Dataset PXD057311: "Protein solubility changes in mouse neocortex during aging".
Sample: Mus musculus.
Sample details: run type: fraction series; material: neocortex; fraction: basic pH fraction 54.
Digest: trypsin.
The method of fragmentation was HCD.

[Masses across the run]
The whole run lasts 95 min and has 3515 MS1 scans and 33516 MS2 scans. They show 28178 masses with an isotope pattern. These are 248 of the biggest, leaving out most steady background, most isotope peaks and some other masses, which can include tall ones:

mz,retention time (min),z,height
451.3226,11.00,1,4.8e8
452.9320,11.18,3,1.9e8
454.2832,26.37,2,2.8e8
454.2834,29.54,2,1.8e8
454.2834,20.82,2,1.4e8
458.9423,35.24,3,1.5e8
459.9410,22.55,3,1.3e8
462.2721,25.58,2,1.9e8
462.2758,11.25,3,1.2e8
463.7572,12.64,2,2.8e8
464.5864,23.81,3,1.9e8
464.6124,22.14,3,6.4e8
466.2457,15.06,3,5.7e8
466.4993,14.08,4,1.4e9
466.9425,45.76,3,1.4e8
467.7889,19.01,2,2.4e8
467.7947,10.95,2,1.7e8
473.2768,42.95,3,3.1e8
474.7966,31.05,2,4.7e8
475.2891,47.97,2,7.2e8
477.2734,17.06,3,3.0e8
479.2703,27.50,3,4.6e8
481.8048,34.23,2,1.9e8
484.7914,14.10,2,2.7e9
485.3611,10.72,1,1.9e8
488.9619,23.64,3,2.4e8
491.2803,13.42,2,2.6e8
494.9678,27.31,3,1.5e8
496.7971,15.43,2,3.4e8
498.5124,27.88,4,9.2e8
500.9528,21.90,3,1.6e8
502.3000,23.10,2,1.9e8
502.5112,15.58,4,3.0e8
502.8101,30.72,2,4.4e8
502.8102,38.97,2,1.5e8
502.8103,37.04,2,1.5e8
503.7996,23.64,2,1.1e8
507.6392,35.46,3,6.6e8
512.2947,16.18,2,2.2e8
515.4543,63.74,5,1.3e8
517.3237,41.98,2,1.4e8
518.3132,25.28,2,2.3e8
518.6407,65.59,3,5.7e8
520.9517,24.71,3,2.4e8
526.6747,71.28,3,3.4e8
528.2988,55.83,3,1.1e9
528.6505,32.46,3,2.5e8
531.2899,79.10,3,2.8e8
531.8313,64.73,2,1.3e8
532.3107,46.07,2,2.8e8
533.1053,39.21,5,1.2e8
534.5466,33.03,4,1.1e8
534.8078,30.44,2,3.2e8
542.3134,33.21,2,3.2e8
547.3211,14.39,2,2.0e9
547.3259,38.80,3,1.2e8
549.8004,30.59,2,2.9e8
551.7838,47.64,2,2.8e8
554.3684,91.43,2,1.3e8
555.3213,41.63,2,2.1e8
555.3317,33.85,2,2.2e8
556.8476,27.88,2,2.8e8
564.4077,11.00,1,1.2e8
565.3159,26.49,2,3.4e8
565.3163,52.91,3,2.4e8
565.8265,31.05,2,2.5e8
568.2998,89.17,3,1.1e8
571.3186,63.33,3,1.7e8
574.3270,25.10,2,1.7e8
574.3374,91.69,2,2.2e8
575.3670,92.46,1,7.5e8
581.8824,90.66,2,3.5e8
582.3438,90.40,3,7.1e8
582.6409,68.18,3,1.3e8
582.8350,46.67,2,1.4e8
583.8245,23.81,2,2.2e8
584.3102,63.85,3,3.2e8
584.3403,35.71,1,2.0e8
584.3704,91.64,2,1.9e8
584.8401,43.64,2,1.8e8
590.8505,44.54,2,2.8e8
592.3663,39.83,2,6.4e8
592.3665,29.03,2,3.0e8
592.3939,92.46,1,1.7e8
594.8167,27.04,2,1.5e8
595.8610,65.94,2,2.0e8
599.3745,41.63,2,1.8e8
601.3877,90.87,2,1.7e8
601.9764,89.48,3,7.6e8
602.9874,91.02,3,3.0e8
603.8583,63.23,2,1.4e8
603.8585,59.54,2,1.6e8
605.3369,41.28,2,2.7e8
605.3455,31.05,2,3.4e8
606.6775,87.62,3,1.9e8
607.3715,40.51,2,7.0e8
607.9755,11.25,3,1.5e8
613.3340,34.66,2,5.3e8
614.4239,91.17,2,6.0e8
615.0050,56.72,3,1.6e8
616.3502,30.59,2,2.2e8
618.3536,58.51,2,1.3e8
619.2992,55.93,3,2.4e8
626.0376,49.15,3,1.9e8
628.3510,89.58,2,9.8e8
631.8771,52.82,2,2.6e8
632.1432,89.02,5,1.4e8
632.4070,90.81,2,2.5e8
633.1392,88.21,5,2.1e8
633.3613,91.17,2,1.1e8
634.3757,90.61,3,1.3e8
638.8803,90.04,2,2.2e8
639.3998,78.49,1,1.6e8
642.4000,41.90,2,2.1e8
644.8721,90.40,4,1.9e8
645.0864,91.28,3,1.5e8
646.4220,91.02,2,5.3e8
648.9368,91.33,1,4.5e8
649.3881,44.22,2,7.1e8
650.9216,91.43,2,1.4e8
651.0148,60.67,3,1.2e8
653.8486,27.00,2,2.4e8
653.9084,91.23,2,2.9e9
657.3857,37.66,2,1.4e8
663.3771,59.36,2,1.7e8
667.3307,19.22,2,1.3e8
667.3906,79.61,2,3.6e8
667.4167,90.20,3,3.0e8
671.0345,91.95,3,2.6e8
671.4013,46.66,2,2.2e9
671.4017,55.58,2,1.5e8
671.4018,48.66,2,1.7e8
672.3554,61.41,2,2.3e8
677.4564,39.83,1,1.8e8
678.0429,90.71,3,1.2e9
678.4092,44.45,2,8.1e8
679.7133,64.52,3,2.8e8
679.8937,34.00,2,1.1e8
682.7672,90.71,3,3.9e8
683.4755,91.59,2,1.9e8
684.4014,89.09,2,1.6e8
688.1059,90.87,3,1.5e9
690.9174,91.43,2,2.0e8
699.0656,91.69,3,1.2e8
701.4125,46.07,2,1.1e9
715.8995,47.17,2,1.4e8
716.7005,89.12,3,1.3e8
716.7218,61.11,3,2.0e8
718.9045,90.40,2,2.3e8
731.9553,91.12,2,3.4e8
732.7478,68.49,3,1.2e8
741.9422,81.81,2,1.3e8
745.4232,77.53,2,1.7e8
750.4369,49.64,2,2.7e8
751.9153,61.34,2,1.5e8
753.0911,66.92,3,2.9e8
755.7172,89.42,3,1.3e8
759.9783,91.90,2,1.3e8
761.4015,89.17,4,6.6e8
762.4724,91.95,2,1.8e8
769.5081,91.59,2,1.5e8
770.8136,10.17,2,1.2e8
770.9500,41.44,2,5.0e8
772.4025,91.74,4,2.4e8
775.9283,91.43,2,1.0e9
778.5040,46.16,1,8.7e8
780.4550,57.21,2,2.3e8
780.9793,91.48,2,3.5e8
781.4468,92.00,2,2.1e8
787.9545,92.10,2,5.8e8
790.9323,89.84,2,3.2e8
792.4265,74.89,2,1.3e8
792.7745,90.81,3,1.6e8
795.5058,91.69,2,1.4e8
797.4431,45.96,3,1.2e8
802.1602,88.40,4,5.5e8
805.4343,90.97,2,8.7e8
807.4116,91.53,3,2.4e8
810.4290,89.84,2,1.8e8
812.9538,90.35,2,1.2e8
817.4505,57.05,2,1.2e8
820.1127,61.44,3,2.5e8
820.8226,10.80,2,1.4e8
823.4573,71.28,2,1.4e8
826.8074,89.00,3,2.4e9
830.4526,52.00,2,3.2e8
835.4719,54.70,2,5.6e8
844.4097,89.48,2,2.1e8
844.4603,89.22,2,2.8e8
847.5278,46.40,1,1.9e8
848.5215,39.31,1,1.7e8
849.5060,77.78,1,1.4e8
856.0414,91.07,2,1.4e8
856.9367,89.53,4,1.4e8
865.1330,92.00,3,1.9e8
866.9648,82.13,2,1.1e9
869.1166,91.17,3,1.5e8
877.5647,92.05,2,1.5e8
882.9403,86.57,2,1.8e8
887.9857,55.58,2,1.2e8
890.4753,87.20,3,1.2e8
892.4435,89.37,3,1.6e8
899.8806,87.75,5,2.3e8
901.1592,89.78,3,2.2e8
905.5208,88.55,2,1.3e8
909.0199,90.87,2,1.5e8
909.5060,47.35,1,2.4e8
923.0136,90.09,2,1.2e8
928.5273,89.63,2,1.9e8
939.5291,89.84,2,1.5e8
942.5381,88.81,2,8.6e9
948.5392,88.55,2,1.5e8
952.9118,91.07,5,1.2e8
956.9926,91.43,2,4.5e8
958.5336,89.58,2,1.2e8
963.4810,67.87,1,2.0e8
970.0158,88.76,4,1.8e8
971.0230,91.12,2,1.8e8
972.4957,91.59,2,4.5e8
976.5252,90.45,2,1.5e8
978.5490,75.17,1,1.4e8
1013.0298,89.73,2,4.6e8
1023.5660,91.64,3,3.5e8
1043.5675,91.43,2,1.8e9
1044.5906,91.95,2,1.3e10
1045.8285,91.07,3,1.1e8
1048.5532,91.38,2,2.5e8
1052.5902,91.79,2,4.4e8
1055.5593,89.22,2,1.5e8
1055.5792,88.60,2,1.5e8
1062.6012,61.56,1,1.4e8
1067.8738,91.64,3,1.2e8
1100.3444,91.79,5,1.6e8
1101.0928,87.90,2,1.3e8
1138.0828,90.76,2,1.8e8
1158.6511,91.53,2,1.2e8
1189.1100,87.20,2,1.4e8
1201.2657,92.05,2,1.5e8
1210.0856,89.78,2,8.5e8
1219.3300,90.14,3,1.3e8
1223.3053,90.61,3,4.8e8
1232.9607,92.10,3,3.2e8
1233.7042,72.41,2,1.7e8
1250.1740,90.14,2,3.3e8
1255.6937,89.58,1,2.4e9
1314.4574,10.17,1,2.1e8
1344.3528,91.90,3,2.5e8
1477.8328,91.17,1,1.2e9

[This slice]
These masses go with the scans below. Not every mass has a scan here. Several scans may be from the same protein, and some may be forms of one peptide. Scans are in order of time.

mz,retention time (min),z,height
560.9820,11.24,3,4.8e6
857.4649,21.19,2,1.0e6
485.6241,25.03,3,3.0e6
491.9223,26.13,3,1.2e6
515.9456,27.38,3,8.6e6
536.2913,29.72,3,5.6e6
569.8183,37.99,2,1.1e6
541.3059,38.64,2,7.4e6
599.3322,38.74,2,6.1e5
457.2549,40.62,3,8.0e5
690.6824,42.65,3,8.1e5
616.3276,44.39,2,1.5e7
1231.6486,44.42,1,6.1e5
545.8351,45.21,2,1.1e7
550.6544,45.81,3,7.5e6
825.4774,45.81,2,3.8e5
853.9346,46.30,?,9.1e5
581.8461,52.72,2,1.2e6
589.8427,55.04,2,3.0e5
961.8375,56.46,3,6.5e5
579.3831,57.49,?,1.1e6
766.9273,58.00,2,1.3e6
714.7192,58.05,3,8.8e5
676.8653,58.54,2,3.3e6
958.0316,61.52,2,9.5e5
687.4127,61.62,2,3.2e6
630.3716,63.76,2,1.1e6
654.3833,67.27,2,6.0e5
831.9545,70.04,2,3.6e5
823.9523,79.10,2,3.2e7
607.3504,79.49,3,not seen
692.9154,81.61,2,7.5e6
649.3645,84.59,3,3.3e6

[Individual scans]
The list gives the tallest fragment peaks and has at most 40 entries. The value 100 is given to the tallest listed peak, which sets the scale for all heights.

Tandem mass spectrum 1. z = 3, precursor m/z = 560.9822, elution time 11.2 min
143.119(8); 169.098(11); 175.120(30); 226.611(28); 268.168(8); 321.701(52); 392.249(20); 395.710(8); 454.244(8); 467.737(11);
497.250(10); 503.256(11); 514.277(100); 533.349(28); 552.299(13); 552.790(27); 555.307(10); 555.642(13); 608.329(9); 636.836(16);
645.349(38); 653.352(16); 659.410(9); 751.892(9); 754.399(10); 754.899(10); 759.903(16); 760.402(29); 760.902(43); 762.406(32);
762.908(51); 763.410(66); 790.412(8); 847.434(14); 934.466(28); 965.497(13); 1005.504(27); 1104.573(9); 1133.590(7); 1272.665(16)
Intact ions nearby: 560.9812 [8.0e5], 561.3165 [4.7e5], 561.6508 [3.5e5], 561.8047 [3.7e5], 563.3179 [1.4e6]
Fragment assignments:
175.120 → y1 +R
514.277 → y6
645.349 → y14++
392.249 → b1 +[+304.2071]-S
659.410 → b4 +PAV
497.250 → y6-NH3
653.352 → y7-NH3
790.412 → y8-NH3
395.710 → y8-NH3++
847.434 → y9-NH3
934.466 → y10-NH3
467.737 → y10-NH3++
1005.504 → y11-NH3
503.256 → y11-NH3++
1104.573 → y12-NH3
552.299 → y12-H2O++
552.790 → y12-NH3++
1272.665 → y14-NH3
636.836 → y14-NH3++
555.307 → precursor-NH3+++
169.098 → internal-PA
268.168 → internal-PAV
555.642 → precursor-NH3+++ M+1
ID: [+304.2071]-SPAVASGHRPGAGGR (fairly high, 90%)

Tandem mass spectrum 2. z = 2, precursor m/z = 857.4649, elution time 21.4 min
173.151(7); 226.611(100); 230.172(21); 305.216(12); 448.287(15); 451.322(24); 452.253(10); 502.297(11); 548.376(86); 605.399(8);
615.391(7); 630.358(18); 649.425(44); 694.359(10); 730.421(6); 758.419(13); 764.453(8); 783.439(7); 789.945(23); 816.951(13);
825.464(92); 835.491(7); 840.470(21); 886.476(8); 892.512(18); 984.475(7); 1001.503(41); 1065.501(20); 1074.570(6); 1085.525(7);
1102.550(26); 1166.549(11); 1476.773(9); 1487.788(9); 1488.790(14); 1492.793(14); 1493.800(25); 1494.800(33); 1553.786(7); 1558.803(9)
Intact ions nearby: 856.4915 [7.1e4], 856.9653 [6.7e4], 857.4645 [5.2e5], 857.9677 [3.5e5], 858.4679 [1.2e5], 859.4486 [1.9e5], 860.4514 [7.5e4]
Fragment assignments:
451.322 → y1 +K[+304.2071]
548.376 → y2 +P
649.425 → y3 +T
764.453 → y4 +D
835.491 → y5 +A
892.512 → y6 +G
452.253 → b1 +[+304.2071]-M[+15.9949]
694.359 → b3 +NQ
1065.501 → b7
1166.549 → b8 +T
502.297 → b2-CH4SO
630.358 → b3-CH4SO
758.419 → b4-CH4SO
886.476 → b6-CH4SO
1001.503 → b7-CH4SO
1102.550 → b8-CH4SO
825.464 → precursor-CH4SO++
305.216 → whole tag
ID: [+304.2071]-M[+15.9949]NQQGADTPK[+304.2071] (high, 99%)

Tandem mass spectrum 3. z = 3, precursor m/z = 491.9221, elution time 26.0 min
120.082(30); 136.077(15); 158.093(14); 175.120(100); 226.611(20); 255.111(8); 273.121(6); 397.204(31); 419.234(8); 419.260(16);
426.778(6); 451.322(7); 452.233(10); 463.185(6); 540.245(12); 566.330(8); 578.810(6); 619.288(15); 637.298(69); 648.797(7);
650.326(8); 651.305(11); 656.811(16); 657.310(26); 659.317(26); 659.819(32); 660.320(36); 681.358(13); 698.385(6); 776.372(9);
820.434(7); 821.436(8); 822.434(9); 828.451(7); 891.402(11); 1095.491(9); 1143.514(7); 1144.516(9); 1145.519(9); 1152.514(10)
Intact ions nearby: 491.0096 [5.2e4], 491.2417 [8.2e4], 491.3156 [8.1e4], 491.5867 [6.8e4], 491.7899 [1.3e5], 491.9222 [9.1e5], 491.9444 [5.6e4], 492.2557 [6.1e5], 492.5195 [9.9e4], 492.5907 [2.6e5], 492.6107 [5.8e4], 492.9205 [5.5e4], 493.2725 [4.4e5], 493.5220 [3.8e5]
Fragment assignments:
175.120 → y1 +R
540.245 → y4 +SYD
637.298 → y5 +P
397.204 → y6++ +R
419.260 → b2 +[+304.2071]-GG
566.330 → b3 +F
681.358 → b4 +D
419.234 → b5++ +R
650.326 → b9++
158.093 → y1-NH3
273.121 → y2-NH3
619.288 → y5-H2O
776.372 → y6-NH3
891.402 → y7-NH3
1095.491 → y9-NH3
820.434 → b5-NH3
463.185 → internal-PSYD
120.082 → imm(F)
136.077 → imm(Y)
ID: [+304.2071]-GGFDRPSYDR (high, 99%)

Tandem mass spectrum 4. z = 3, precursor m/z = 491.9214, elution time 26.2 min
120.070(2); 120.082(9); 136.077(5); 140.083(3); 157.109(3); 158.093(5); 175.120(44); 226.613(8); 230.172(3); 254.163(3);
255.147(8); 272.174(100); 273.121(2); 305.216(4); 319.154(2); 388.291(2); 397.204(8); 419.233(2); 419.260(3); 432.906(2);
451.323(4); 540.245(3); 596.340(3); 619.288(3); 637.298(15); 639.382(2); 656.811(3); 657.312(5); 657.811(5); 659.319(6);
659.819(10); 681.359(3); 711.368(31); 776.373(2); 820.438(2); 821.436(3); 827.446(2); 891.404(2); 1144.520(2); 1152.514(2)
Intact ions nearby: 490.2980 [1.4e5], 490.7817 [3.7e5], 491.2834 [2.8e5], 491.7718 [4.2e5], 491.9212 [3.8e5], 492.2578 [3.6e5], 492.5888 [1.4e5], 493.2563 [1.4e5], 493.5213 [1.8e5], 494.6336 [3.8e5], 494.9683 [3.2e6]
The same precursor as scan 3 and at about the same time. The peaks in common include scan 3's b2, b4, b5++, y1, y4, y5 and y6++.
Fragment assignments:
175.120 → y1 +R
540.245 → y4 +SYD
637.298 → y5 +P
319.154 → y5++
397.204 → y6++ +R
419.260 → b2 +[+304.2071]-GG
681.359 → b4 +FD
419.233 → b5++ +R
157.109 → y1-H2O
158.093 → y1-NH3
273.121 → y2-NH3
619.288 → y5-H2O
776.373 → y6-NH3
891.404 → y7-NH3
820.438 → b5-NH3
120.082 → imm(F)
136.077 → imm(Y)
305.216 → whole tag
ID: [+304.2071]-GGFDRPSYDR (high, 99%)

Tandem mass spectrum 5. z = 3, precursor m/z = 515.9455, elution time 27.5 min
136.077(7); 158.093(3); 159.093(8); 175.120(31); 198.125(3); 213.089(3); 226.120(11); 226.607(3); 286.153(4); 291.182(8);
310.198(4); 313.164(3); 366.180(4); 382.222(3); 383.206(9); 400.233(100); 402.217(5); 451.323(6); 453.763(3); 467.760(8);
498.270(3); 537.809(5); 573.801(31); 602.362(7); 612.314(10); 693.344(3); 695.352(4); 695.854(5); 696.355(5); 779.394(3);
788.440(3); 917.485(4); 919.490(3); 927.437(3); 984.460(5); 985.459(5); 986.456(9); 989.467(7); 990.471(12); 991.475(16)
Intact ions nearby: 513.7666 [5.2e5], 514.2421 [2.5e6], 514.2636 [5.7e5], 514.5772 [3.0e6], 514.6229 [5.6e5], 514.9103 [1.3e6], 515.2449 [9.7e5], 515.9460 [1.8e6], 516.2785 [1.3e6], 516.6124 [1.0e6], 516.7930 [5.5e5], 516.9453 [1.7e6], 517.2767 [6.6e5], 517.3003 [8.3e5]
Fragment assignments:
175.120 → y1 +R
400.233 → y3 +PQ
612.314 → y5 +PD
927.437 → y7 +WE
310.198 → b3++ +[+304.2071]-TGR
467.760 → b5++ +WE
573.801 → b7++ +PD
158.093 → y1-NH3
286.153 → y2-NH3
382.222 → y3-H2O
383.206 → y3-NH3
602.362 → b3-NH3
788.440 → b4-NH3
917.485 → b5-NH3
198.125 → internal-PQ-CO
213.089 → internal-PD
226.120 → internal-PQ
159.093 → imm(W)
ID: [+304.2071]-TGRWEPDPQR (fairly high, 90%)

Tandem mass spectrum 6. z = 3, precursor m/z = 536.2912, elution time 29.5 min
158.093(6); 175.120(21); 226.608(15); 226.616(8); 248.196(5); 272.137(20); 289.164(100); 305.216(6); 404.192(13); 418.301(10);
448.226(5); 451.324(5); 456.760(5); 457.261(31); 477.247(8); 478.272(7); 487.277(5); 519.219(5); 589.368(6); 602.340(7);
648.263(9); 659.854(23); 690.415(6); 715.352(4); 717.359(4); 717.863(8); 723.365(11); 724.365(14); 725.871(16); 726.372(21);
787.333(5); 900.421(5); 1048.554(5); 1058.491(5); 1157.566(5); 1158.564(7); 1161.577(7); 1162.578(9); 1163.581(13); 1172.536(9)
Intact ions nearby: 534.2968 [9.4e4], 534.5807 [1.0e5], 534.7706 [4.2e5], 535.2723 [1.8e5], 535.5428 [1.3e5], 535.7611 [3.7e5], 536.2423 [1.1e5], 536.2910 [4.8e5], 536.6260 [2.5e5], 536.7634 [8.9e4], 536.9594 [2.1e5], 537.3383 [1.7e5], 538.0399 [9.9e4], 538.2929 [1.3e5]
Fragment assignments:
175.120 → y1 +R
289.164 → y2 +N
404.192 → y3 +D
519.219 → y4 +D
648.263 → y5 +E
418.301 → b1 +[+304.2071]-L
589.368 → b3 +NG
690.415 → b4 +T
602.340 → b8++
659.854 → b9++ +D
158.093 → y1-NH3
272.137 → y2-NH3
787.333 → y6-NH3
900.421 → y7-NH3
1058.491 → y9-NH3
1172.536 → y10-NH3
305.216 → whole tag
ID: [+304.2071]-LNGTLREDDNR (high, 99%)

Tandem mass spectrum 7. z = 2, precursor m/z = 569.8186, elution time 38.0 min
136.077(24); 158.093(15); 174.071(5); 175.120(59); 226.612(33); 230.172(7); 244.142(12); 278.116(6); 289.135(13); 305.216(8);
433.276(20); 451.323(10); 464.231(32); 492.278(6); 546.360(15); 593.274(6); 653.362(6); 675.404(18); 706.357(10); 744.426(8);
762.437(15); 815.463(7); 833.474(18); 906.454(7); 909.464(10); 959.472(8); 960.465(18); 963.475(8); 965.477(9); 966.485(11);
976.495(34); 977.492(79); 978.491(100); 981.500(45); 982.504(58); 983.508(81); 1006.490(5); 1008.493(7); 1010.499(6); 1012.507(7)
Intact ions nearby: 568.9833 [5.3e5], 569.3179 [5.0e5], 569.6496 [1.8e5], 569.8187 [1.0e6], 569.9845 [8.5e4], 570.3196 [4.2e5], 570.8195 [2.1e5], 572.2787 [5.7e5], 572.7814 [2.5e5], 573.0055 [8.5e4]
Fragment assignments:
175.120 → y1 +R
464.231 → y4 +SAM
593.274 → y5 +E
706.357 → y6 +L
433.276 → b1 +[+304.2071]-Q
546.360 → b2 +L
675.404 → b3 +E
762.437 → b4 +S
833.474 → b5 +A
158.093 → y1-NH3
289.135 → y2-NH3
744.426 → b4-H2O
815.463 → b5-H2O
305.216 → whole tag
ID: [+304.2071]-QLESAMR (high, 99%)

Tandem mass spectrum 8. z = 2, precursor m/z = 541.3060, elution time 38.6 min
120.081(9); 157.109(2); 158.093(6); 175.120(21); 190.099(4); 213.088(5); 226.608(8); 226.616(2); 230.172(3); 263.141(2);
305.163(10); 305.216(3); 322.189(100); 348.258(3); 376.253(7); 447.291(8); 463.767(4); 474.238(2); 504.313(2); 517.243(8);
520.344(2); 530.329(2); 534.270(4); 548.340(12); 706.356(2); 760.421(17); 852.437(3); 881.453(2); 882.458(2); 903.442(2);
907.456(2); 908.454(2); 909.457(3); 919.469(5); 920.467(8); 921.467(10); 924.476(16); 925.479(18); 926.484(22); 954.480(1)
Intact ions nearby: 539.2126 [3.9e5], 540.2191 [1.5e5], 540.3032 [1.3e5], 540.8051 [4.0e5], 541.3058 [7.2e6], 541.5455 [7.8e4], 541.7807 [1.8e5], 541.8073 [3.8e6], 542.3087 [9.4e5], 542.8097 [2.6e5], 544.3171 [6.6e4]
Fragment assignments:
175.120 → y1 +R
322.189 → y2 +F
534.270 → y4 +PD
706.356 → y6 +AT
376.253 → b1 +[+304.2071]-A
447.291 → b2 +A
548.340 → b3 +T
760.421 → b5 +PD
157.109 → y1-H2O
158.093 → y1-NH3
305.163 → y2-NH3
517.243 → y4-NH3
530.329 → b3-H2O
348.258 → a1
520.344 → a3
213.088 → internal-PD
120.081 → imm(F)
305.216 → whole tag
ID: [+304.2071]-AATPDFR (high, 99%)

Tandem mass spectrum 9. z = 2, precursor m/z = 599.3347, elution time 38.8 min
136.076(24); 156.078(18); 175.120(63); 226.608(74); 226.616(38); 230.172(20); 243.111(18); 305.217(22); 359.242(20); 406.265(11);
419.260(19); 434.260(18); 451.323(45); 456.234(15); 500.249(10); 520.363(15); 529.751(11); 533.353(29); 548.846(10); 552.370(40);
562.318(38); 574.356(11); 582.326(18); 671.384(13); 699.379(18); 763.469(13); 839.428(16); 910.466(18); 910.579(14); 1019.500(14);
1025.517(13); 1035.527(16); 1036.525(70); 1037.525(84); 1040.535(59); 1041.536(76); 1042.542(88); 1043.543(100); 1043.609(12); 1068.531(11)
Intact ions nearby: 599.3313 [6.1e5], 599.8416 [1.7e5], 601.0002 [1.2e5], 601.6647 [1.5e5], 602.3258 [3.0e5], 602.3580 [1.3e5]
Fragment assignments:
175.120 → y1 +R
359.242 → y3 +AL
419.260 → b1 +[+304.2071]-N
582.326 → b2 +Y
839.428 → b4 +QE
910.466 → b5 +A
136.076 → imm(Y)
305.217 → whole tag
ID: [+304.2071]-NYQEALR (fairly high, 90%)

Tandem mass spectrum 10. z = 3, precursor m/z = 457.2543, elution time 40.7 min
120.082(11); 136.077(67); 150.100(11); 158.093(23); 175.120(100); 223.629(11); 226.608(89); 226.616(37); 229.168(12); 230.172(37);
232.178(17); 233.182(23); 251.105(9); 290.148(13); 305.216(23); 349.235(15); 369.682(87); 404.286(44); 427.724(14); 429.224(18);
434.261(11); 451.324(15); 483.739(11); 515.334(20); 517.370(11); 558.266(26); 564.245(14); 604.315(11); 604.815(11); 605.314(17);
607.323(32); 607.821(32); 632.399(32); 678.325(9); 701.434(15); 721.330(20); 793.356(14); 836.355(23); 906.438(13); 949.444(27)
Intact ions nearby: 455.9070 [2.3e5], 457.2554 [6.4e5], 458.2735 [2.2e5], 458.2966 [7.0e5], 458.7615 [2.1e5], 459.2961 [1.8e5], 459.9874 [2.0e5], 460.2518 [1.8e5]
Fragment assignments:
175.120 → y1 +R
290.148 → y2 +D
223.629 → y3++ +R
369.682 → y5++ +YE
483.739 → y7++ +LD
404.286 → b1 +[+304.2071]-V
517.370 → b2 +L
632.399 → b3 +D
158.093 → y1-NH3
429.224 → y3-NH3
558.266 → y4-NH3
721.330 → y5-NH3
836.355 → y6-NH3
949.444 → y7-NH3
564.245 → internal-DYER
136.077 → imm(Y)
305.216 → whole tag
ID: [+304.2071]-VLDYERDR (high, 99%)

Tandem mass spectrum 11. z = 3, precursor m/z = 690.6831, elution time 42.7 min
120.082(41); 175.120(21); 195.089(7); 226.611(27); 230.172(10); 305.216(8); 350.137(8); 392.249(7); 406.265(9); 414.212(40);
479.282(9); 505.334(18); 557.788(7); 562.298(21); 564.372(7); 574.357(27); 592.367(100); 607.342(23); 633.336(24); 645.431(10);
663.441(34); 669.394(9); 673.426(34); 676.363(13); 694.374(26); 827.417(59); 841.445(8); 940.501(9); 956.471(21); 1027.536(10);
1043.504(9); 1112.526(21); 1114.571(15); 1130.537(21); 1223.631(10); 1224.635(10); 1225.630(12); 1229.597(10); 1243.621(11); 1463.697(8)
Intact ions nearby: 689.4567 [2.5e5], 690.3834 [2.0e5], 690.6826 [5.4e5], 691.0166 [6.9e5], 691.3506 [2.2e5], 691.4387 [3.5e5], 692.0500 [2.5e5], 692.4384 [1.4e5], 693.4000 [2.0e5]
Fragment assignments:
175.120 → y1 +R
562.298 → y6
633.336 → y7 +A
827.417 → y9 +HG
414.212 → y9++
940.501 → y10 +L
1027.536 → y11 +S
1114.571 → y12 +S
557.788 → y12++
1229.597 → y13 +D
1463.697 → y15 +SF
392.249 → b1 +[+304.2071]-S
479.282 → b2 +S
607.342 → b3 +Q
694.374 → b4 +S
841.445 → b5 +F
956.471 → b6 +D
1043.504 → b7 +S
1130.537 → b8 +S
1243.621 → b9 +L
676.363 → b4-H2O
1112.526 → b8-H2O
195.089 → internal-HG
350.137 → internal-SFD
120.082 → imm(F)
305.216 → whole tag
ID: [+304.2071]-SSQSFDSSLHGAGSGVSR (high, 99%)

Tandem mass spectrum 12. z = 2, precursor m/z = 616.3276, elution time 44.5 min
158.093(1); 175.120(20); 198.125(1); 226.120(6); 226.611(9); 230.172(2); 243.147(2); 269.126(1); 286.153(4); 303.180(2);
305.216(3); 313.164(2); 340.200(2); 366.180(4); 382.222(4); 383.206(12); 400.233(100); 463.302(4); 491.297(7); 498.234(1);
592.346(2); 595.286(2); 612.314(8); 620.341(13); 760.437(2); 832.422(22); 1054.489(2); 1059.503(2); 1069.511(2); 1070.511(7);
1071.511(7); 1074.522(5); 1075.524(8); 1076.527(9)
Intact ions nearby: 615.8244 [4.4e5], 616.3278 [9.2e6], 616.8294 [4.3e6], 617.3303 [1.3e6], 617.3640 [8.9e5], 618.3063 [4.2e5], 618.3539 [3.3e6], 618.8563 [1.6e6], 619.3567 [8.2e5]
Relative to scan 5, the neutral mass is about 314.17 Da lighter. Recurring here: that scan's y1, y3 and y5.
Fragment assignments:
175.120 → y1 +R
303.180 → y2 +Q
400.233 → y3 +P
612.314 → y5 +PD
491.297 → b1 +[+304.2071]-W
620.341 → b2 +E
832.422 → b4 +PD
158.093 → y1-NH3
286.153 → y2-NH3
382.222 → y3-H2O
383.206 → y3-NH3
498.234 → y4-NH3
595.286 → y5-NH3
463.302 → a1
592.346 → a2
198.125 → internal-PQ-CO
226.120 → internal-PQ
305.216 → whole tag
ID: [+304.2071]-WEPDPQR (high, 99%)

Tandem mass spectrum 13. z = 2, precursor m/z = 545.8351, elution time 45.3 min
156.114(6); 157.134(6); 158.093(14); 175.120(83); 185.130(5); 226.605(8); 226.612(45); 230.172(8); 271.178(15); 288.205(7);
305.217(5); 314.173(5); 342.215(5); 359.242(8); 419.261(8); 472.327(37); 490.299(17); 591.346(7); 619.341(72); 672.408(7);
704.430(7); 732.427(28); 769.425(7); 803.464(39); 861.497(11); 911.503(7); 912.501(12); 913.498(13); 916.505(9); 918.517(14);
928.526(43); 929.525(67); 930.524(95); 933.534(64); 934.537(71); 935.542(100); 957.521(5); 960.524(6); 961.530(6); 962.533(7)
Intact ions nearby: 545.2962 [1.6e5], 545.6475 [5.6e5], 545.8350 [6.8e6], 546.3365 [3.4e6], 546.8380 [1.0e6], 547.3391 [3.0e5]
Fragment assignments:
175.120 → y1 +R
288.205 → y2 +L
359.242 → y3 +A
472.327 → y4 +I
672.408 → y6 +AE
419.261 → b1 +[+304.2071]-N
490.299 → b2 +A
619.341 → b3 +E
732.427 → b4 +I
803.464 → b5 +A
158.093 → y1-NH3
271.178 → y2-NH3
342.215 → y3-NH3
591.346 → a3
704.430 → a4
314.173 → internal-AEI
305.217 → whole tag
ID: [+304.2071]-NAEIALR (high, 99%)

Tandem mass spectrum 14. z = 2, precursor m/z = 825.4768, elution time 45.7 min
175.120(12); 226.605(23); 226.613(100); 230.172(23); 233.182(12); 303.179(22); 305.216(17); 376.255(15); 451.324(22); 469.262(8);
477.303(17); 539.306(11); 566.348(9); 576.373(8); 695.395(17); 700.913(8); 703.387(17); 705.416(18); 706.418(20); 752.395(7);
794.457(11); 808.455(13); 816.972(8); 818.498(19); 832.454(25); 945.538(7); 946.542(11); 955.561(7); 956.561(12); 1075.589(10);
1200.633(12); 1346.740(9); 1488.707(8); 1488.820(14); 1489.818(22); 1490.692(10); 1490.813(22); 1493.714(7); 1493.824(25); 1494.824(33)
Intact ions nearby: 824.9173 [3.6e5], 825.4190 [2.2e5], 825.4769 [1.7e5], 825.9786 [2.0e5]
Fragment assignments:
451.324 → y1 +K[+304.2071]
566.348 → y2 +D
695.395 → y3 +E
832.454 → y4 +H
945.538 → y5 +L
376.255 → b1 +[+304.2071]-A
477.303 → b2 +T
576.373 → b3 +V
705.416 → b4 +E
818.498 → b5 +L
955.561 → b6 +H
816.972 → precursor-NH3++
305.216 → whole tag
ID: [+304.2071]-ATVELHEDK[+304.2071] (high, 99%)

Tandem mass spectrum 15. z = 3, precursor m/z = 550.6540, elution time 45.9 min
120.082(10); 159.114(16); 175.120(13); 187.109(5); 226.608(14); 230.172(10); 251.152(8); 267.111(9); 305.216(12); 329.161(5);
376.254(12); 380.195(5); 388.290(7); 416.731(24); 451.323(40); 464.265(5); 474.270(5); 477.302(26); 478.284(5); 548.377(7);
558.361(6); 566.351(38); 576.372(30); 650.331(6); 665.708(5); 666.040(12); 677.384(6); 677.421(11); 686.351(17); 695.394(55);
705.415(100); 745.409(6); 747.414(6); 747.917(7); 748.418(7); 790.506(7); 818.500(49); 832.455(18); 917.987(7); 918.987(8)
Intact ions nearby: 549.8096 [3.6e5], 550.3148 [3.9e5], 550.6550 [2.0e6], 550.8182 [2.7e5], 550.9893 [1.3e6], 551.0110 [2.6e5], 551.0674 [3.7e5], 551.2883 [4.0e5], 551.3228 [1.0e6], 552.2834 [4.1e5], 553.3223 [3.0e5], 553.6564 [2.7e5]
The same neutral mass as scan 14, at another charge and at about the same time. The peaks in common include that scan's b2, b3, b4, b5, y1, y2, y3 and y4.
Fragment assignments:
451.323 → y1 +K[+304.2071]
566.351 → y2 +D
695.394 → y3 +E
832.455 → y4 +H
416.731 → y4++
376.254 → b1 +[+304.2071]-A
477.302 → b2 +T
576.372 → b3 +V
705.415 → b4 +E
818.500 → b5 +L
478.284 → b6++ +H
677.384 → y3-H2O
464.265 → y5-H2O++
558.361 → b3-H2O
548.377 → a3
677.421 → a4
790.506 → a5
251.152 → internal-LH
267.111 → internal-HE
380.195 → internal-ELH
305.216 → whole tag
ID: [+304.2071]-ATVELHEDK[+304.2071] (high, 99%)

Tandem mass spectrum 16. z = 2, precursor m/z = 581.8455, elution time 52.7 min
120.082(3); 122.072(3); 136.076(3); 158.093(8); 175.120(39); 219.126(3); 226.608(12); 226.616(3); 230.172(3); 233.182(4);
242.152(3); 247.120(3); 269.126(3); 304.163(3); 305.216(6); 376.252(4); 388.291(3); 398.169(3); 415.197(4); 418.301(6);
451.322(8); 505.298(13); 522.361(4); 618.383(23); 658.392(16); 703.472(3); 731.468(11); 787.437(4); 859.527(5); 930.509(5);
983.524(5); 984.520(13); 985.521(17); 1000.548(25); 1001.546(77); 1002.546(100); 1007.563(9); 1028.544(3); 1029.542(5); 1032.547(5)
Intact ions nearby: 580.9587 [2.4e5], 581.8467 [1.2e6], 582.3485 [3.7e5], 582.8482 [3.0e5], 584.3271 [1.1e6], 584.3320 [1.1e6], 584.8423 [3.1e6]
Fragment assignments:
175.120 → y1 +R
304.163 → y2 +E
658.392 → y5 +LLQ
787.437 → y6 +E
376.252 → b1 +[+304.2071]-A
505.298 → b2 +E
618.383 → b3 +L
731.468 → b4 +L
859.527 → b5 +Q
158.093 → y1-NH3
415.197 → y3-NH3
703.472 → a4
305.216 → whole tag
ID: [+304.2071]-AELLQER (medium, 75%); or [+304.2071]-AEIIQER (very low, 20%)
These differ only by I and L, which have the same mass.

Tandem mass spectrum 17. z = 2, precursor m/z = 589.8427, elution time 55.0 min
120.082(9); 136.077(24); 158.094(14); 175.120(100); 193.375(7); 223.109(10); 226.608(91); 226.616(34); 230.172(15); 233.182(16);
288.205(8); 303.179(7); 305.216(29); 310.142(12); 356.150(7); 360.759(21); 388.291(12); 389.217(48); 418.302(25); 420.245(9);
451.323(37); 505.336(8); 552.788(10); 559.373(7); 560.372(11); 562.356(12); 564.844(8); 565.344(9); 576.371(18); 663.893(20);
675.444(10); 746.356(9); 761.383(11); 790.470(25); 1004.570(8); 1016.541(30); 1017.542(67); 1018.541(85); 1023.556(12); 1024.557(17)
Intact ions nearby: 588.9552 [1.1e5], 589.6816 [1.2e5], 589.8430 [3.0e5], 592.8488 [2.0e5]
Fragment assignments:
175.120 → y1 +R
389.217 → y3 +VD
761.383 → y7
418.302 → b1 +[+304.2071]-I
505.336 → b2 +S
576.371 → b3 +A
675.444 → b4 +V
790.470 → b5 +D
1004.570 → b7 +VD
158.094 → y1-NH3
305.216 → whole tag
ID: [+304.2071]-ISAVDVDR (high, 99%)

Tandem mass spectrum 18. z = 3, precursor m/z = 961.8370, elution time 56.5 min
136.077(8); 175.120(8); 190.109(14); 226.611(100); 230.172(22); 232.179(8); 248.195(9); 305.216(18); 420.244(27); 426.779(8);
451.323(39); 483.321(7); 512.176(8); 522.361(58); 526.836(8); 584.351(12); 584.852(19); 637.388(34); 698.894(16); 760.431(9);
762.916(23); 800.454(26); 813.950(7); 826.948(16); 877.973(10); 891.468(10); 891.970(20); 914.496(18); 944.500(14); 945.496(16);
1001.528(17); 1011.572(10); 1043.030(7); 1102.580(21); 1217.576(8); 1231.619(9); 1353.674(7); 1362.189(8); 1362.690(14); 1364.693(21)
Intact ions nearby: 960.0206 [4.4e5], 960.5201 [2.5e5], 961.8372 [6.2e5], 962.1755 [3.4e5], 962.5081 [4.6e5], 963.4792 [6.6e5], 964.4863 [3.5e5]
Fragment assignments:
451.323 → y1 +K[+304.2071]
522.361 → y2 +A
637.388 → y3 +D
800.454 → y4 +Y
914.496 → y5 +N
1001.528 → y6 +S
1102.580 → y7 +T
1231.619 → y8 +E
420.244 → b1 +[+304.2071]-D
426.779 → b2++ +K[+304.2071]
483.321 → b3++ +I
526.836 → b4++ +S
584.351 → b5++ +D
762.916 → b8++ +NNE
826.948 → b9++ +Q
891.468 → b10++ +E
136.077 → imm(Y)
305.216 → whole tag
891.970 → b10++ M+1
ID: [+304.2071]-DK[+304.2071]ISDNNEQETSNYDAK[+304.2071] (high, 99%)

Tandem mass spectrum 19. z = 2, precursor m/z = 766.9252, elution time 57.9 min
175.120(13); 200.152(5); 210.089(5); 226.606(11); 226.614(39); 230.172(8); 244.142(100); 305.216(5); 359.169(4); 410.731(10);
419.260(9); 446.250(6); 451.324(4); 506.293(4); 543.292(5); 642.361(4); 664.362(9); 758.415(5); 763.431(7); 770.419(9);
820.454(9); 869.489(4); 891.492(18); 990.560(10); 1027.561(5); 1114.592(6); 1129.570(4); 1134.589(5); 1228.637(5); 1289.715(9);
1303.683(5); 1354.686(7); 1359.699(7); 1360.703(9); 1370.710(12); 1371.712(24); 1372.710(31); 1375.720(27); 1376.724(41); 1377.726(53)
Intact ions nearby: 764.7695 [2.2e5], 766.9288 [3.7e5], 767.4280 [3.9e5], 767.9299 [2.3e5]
Fragment assignments:
175.120 → y1 +R
770.419 → y7
1027.561 → y10 +GSL
506.293 → b2 +[+304.2071]-SN
763.431 → b5 +GSL
820.454 → b6 +G
758.415 → precursor-NH3++
305.216 → whole tag
ID: [+304.2071]-SNGSLGLQPEAR (medium, 75%); or [+304.2071]-NSGSLGLQPEAR (very low, 15%)
These differ by one swap of neighbours.

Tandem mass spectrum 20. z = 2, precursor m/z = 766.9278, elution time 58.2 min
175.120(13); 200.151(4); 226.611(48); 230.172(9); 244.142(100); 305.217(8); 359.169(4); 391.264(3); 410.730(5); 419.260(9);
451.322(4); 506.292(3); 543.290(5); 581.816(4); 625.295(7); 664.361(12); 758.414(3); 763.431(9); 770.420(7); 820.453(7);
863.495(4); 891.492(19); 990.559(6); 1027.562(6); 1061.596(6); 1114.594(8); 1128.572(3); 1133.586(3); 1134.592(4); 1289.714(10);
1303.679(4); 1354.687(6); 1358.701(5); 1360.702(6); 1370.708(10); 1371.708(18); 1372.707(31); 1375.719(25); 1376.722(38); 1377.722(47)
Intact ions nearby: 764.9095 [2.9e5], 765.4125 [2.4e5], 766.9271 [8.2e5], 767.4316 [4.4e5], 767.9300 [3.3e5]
Fragment assignments:
175.120 → y1 +R
770.420 → y7
1027.562 → y10 +GSL
506.292 → b2 +[+304.2071]-SN
763.431 → b5 +GSL
820.453 → b6 +G
1061.596 → b8 +LQ
758.414 → precursor-NH3++
305.217 → whole tag
ID: [+304.2071]-SNGSLGLQPEAR (medium, 65%); or [+304.2071]-NSGSLGLQPEAR (very low, 25%)
These differ by one swap of neighbours.

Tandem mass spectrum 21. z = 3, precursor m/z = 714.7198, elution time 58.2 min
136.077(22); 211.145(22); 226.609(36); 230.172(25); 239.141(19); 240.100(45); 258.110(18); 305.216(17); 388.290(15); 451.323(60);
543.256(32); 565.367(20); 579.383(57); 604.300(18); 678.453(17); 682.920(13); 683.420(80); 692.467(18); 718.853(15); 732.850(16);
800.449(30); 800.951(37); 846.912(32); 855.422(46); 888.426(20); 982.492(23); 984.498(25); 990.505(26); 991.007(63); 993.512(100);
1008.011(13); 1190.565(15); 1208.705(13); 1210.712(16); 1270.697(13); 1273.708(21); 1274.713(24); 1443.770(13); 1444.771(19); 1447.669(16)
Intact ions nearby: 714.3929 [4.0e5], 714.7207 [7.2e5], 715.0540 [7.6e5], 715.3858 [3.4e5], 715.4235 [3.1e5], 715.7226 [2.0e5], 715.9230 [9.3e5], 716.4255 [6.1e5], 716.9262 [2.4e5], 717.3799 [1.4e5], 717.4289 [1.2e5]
Fragment assignments:
451.323 → y1 +K[+304.2071]
565.367 → y2 +N
678.453 → y3 +L
800.449 → y10++
258.110 → b2 +[+42.0106]-SQ
543.256 → b4 +ER
888.426 → b7 +PTF
604.300 → b9++ +YR
732.850 → b11++ +QE
240.100 → b2-H2O
1190.565 → b9-NH3
1447.669 → b11-NH3
136.077 → imm(Y)
305.216 → whole tag
800.951 → y10++ M+1
ID: [+42.0106]-SQERPTFYRQELNK[+304.2071] (high, 99%)

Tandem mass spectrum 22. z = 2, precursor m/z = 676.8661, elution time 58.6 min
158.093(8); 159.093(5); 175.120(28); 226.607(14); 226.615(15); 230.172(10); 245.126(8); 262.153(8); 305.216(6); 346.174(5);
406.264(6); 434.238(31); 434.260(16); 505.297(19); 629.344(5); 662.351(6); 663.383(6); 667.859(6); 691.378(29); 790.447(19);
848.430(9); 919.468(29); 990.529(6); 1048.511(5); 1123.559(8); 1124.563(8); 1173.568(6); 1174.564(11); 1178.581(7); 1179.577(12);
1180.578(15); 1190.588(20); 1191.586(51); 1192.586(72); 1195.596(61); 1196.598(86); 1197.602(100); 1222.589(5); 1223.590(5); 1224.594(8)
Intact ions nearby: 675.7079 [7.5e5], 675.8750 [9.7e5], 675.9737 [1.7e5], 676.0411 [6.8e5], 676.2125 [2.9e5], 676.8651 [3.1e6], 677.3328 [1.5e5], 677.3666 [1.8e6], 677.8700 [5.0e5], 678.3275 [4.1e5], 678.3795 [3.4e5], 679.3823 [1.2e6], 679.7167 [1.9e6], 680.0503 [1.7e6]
Fragment assignments:
175.120 → y1 +R
262.153 → y2 +S
434.238 → y4 +AT
662.351 → y6 +VE
848.430 → y7 +W
919.468 → y8 +A
434.260 → b1 +[+304.2071]-E
505.297 → b2 +A
691.378 → b3 +W
790.447 → b4 +V
990.529 → b6 +EA
158.093 → y1-NH3
245.126 → y2-NH3
346.174 → y3-NH3
406.264 → a1
663.383 → a3
667.859 → precursor-H2O++
159.093 → imm(W)
305.216 → whole tag
ID: [+304.2071]-EAWVEATSR (high, 99%)

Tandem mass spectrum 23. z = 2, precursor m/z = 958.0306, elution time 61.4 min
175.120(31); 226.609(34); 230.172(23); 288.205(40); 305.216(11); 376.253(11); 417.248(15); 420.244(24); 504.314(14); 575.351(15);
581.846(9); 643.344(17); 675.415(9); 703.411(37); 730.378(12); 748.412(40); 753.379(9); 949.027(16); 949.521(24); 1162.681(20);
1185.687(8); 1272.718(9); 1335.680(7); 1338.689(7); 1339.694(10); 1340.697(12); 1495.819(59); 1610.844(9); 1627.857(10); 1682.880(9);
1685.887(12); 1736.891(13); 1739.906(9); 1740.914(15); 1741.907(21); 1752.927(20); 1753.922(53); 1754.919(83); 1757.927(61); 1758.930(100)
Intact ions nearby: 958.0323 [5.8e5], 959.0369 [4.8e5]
Fragment assignments:
175.120 → y1 +R
288.205 → y2 +L
417.248 → y3 +E
643.344 → y5 +PE
730.378 → y6 +S
1162.681 → y7 +K[+304.2071]
581.846 → y7++
1495.819 → y10 +GFE
748.412 → y10++
420.244 → b1 +[+304.2071]-D
753.379 → b4 +GFE
1185.687 → b5 +K[+304.2071]
1272.718 → b6 +S
1627.857 → b9 +PEE
1610.844 → b9-NH3
949.027 → precursor-H2O++
949.521 → precursor-NH3++
305.216 → whole tag
ID: [+304.2071]-DGFEK[+304.2071]SPEELR (high, 99%)

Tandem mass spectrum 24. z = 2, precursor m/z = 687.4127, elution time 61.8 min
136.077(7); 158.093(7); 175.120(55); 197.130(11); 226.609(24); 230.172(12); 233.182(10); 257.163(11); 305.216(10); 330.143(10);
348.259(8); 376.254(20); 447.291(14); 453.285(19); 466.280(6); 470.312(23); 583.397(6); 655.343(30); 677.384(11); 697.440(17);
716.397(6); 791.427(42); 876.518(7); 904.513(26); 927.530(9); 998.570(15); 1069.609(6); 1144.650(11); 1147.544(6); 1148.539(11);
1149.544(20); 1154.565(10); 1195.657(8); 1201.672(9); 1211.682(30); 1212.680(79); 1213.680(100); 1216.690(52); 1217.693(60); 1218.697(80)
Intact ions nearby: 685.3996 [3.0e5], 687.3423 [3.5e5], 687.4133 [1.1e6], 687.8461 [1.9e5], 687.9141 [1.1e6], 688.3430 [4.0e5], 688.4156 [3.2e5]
Fragment assignments:
175.120 → y1 +R
470.312 → y4 +PVV
583.397 → y5 +I
697.440 → y6 +N
927.530 → y8 +TE
998.570 → y9 +A
376.254 → b1 +[+304.2071]-A
447.291 → b2 +A
677.384 → b4 +TE
791.427 → b5 +N
904.513 → b6 +I
158.093 → y1-NH3
257.163 → y2-NH3
453.285 → y4-NH3
348.259 → a1
876.518 → a6
305.216 → whole tag
ID: [+304.2071]-AATENIPVVR (high, 99%)

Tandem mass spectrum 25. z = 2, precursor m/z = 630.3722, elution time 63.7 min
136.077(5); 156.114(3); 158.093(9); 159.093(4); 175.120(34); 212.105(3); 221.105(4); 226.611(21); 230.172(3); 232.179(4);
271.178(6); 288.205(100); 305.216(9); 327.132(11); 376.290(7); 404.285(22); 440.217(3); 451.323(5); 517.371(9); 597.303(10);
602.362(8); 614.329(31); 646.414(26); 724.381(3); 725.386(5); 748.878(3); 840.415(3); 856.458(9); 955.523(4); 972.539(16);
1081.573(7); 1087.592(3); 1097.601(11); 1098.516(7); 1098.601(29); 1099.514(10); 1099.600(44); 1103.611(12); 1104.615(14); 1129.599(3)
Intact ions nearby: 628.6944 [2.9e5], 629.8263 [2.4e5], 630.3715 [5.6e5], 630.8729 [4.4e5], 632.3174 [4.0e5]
Fragment assignments:
175.120 → y1 +R
288.205 → y2 +L
614.329 → y5 +PND
856.458 → y7 +IE
404.285 → b1 +[+304.2071]-V
517.371 → b2 +I
646.414 → b3 +E
972.539 → b6 +PND
158.093 → y1-NH3
271.178 → y2-NH3
597.303 → y5-NH3
376.290 → a1
212.105 → internal-PN
327.132 → internal-PND
440.217 → internal-PNDL
305.216 → whole tag
ID: [+304.2071]-VIEPNDLR (high, 98%)

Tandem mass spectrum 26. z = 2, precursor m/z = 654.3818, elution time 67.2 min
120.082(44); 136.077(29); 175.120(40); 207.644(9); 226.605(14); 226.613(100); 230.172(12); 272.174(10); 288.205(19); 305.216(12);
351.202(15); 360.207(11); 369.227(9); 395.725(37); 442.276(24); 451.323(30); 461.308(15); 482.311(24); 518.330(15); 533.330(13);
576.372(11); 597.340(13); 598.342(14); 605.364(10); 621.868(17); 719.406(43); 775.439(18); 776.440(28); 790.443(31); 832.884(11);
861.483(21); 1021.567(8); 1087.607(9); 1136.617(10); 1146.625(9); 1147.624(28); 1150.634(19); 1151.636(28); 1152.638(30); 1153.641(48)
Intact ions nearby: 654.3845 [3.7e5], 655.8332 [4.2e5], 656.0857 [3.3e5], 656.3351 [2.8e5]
Fragment assignments:
175.120 → y1 +R
288.205 → y2 +I
775.439 → y7
533.330 → b2 +[+304.2071]-ID
305.216 → whole tag
ID: [+304.2071]-IDTVGTEIR (fairly high, 90%)

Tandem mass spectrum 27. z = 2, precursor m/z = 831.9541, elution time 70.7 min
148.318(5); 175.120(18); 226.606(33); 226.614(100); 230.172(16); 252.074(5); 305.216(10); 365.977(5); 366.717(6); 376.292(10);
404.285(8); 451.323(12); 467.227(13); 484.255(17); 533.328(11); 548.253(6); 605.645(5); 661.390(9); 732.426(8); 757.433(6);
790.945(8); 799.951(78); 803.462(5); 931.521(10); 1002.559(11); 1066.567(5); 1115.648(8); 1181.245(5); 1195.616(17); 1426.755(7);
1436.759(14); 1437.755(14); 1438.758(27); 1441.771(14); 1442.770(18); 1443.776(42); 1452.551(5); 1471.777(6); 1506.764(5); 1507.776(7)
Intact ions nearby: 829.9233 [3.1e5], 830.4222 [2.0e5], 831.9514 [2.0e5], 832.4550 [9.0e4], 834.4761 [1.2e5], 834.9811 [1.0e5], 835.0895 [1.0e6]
Fragment assignments:
175.120 → y1 +R
548.253 → y4 +PM[+15.9949]E
404.285 → b1 +[+304.2071]-V
533.328 → b2 +E
661.390 → b3 +Q
732.426 → b4 +A
803.462 → b5 +A
931.521 → b6 +Q
1002.559 → b7 +A
1115.648 → b8 +I
484.255 → y4-CH4SO
1066.567 → y10-CH4SO
1195.616 → y11-CH4SO
376.292 → a1
799.951 → precursor-CH4SO++
305.216 → whole tag
ID: [+304.2071]-VEQAAQAIPM[+15.9949]ER (high, 99%)

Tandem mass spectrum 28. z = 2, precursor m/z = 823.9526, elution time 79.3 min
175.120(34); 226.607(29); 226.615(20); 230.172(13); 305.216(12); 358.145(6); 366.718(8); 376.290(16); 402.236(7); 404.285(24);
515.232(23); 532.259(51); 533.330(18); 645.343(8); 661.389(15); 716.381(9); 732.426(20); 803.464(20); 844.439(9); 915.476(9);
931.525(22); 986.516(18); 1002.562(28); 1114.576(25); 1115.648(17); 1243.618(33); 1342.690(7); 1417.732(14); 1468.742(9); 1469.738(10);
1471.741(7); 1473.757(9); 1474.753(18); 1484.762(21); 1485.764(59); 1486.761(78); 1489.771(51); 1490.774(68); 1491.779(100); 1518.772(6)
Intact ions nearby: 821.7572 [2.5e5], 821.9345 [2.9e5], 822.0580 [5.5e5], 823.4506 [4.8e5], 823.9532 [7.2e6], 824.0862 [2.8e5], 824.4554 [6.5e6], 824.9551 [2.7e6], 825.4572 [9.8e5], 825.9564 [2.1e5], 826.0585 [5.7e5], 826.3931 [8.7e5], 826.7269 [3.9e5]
Relative to scan 27, the neutral mass is about 16.00 Da lighter. The peaks in common include scan 27's b2, b3, b4, b5, b6, b7, b8 and y1. Moved by the same mass: that scan's y4 to 532.259.
Fragment assignments:
175.120 → y1 +R
532.259 → y4 +PME
645.343 → y5 +I
716.381 → y6 +A
844.439 → y7 +Q
915.476 → y8 +A
986.516 → y9 +A
1114.576 → y10 +Q
1243.618 → y11 +E
404.285 → b1 +[+304.2071]-V
533.330 → b2 +E
661.389 → b3 +Q
732.426 → b4 +A
803.464 → b5 +A
931.525 → b6 +Q
1002.562 → b7 +A
1115.648 → b8 +I
515.232 → y4-NH3
376.290 → a1
358.145 → internal-PME
305.216 → whole tag
ID: [+304.2071]-VEQAAQAIPMER (high, 99%)

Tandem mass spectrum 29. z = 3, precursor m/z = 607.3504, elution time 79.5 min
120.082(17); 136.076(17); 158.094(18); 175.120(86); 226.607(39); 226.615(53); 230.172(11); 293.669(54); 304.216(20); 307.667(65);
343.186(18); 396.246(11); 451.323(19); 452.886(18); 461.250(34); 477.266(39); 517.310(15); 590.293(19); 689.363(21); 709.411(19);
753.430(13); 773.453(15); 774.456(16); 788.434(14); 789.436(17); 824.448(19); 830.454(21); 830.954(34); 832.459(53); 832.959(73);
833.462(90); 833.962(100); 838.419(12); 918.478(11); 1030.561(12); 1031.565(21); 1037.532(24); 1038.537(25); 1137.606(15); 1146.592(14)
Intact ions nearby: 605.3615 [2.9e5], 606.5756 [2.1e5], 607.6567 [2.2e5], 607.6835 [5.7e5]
Fragment assignments:
175.120 → y1 +R
461.250 → y5
590.293 → y6 +E
689.363 → y7 +V
788.434 → y8 +V
1030.561 → y10 +LE
158.094 → y1-NH3
773.453 → b4-NH3
ID: [+304.2071]-TIRDLEVVEGSAAR (fairly high, 90%)

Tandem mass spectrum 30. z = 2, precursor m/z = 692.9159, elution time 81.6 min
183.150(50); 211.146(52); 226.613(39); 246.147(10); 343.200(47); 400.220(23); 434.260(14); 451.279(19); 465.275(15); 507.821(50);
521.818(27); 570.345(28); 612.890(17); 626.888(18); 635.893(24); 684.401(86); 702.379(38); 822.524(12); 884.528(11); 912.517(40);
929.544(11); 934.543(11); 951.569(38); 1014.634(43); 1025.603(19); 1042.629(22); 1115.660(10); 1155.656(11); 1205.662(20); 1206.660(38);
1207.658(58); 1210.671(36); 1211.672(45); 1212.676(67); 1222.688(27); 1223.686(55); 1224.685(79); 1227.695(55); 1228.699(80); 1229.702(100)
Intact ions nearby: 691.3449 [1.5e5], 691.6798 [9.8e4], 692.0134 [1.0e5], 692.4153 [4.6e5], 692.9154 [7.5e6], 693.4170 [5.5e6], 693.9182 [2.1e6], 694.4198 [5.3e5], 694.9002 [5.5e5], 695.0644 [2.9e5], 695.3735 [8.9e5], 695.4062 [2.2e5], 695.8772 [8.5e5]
Fragment assignments:
246.147 → y2 +LN
343.200 → y3 +P
822.524 → y7
951.569 → y8 +E
434.260 → b1 +[+304.2071]-E
929.544 → b5
465.275 → b5++
1042.629 → b6 +I
521.818 → b6++
570.345 → b7++ +P
626.888 → b8++ +L
934.543 → y8-NH3
702.379 → b3-NH3
400.220 → b4-NH3++
912.517 → b5-NH3
1025.603 → b6-NH3
1014.634 → a6
684.401 → precursor-NH3++
ID: [+304.2071]-EERPLIPLN (high, 99%)

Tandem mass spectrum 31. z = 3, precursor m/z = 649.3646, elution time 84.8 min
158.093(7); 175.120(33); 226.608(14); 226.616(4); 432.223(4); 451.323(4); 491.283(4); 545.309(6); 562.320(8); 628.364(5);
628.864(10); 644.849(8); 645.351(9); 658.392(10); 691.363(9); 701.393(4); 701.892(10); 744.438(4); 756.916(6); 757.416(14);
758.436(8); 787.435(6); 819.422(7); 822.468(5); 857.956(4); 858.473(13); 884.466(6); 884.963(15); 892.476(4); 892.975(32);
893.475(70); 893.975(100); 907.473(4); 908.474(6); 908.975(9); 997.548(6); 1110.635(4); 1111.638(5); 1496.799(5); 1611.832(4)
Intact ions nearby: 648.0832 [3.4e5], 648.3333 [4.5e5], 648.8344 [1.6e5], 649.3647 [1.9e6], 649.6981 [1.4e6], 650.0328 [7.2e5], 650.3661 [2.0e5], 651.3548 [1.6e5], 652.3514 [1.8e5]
Fragment assignments:
175.120 → y1 +R
432.223 → y3 +QE
545.309 → y4 +L
658.392 → y5 +L
787.435 → y6 +E
858.473 → y7 +A
628.364 → y10++ +QLR
756.916 → y13++ +GAE
491.283 → b2 +[+304.2071]-EG
562.320 → b3 +A
691.363 → b4 +E
819.422 → b5 +Q
644.849 → b9++
701.393 → b10++ +L
158.093 → y1-NH3
997.548 → y8-NH3
1110.635 → y9-NH3
645.351 → b9++ M+1
1111.638 → y9-NH3 M+1
ID: [+304.2071]-EGAEQLRAELLQER (high, 99%)

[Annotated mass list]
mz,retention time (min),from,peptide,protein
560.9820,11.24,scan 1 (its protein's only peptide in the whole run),[+304.2071]-SPAVASGHRPGAGGR,Habp4 (rests on one peptide)
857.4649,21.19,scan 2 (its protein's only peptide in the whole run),[+304.2071]-M[+15.9949]NQQGADTPK[+304.2071],Sec14l2 (rests on one peptide)
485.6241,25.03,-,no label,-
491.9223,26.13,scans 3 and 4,[+304.2071]-GGFDRPSYDR,Ylpm1
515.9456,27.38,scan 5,[+304.2071]-TGRWEPDPQR,Aplp1
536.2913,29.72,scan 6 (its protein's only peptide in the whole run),[+304.2071]-LNGTLREDDNR,Sf1 (rests on one peptide)
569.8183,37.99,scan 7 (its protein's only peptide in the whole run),[+304.2071]-QLESAMR,Kcns2 (rests on one peptide)
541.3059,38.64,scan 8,[+304.2071]-AATPDFR,Mylk
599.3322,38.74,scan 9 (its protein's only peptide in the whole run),[+304.2071]-NYQEALR,Vps11 (rests on one peptide)
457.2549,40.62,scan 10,[+304.2071]-VLDYERDR,Ylpm1
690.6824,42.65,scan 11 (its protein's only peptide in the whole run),[+304.2071]-SSQSFDSSLHGAGSGVSR,Slain1 (rests on one peptide)
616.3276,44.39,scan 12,[+304.2071]-WEPDPQR,Aplp1
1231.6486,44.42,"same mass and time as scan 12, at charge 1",[+304.2071]-WEPDPQR,Aplp1
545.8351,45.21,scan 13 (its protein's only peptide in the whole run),[+304.2071]-NAEIALR,Nup58 (rests on one peptide)
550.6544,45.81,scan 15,[+304.2071]-ATVELHEDK[+304.2071],Pdk3
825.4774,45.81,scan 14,[+304.2071]-ATVELHEDK[+304.2071],Pdk3
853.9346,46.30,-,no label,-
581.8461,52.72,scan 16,[+304.2071]-AELLQER (I or L uncertain),N4bp3 (or a close relative)
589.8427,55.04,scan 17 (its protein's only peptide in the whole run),[+304.2071]-ISAVDVDR,Dzip1l (rests on one peptide)
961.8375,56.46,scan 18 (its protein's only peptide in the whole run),[+304.2071]-DK[+304.2071]ISDNNEQETSNYDAK[+304.2071],Gtf3c3 (rests on one peptide)
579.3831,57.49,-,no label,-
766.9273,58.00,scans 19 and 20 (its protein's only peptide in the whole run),[+304.2071]-SNGSLGLQPEAR (uncertain),"Vmn1r173, if the peptide is right (rests on one peptide)"
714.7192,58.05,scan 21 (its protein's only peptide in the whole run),[+42.0106]-SQERPTFYRQELNK[+304.2071],Mapk14 (rests on one peptide)
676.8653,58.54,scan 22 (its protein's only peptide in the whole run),[+304.2071]-EAWVEATSR,Top3b (rests on one peptide)
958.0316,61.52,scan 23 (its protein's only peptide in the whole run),[+304.2071]-DGFEK[+304.2071]SPEELR,Tst (rests on one peptide)
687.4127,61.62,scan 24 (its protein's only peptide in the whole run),[+304.2071]-AATENIPVVR,Cdc73 (rests on one peptide)
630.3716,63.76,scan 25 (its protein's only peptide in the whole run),[+304.2071]-VIEPNDLR,Bclaf3 (rests on one peptide)
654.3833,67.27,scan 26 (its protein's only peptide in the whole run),[+304.2071]-IDTVGTEIR,Myoc (rests on one peptide)
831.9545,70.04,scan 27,[+304.2071]-VEQAAQAIPM[+15.9949]ER,Aplp1
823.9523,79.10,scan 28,[+304.2071]-VEQAAQAIPMER,Aplp1
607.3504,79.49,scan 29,[+304.2071]-TIRDLEVVEGSAAR,Mylk
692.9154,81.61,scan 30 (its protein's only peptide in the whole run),[+304.2071]-EERPLIPLN,Fam171b (rests on one peptide)
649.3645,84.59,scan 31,[+304.2071]-EGAEQLRAELLQER,N4bp3

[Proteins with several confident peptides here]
- Scans 3, 4 and 10: 2 peptides of YLP motif-containing protein 1 (Ylpm1, Q9R0I7). These scans cover residues 965-972 and 999-1008 of its 1386 residues.
- Scans 5, 12, 27 and 28: 3 peptides of Amyloid beta precursor like protein 1 (Aplp1, Q03157). These scans cover residues 71-80 and 107-118 of its 654 residues.
- Scans 8 and 29: 2 peptides of Myosin light chain kinase, smooth muscle (Mylk, Q6PDN3). These scans cover residues 963-969 and 1836-1849 of its 1941 residues.
- Scans 16 and 31: 2 peptides of NEDD4-binding protein 3 (N4bp3, Q8C7U1). These scans cover residues 456-469 of its 537 residues. 1 of the peptides could also come from a close relative.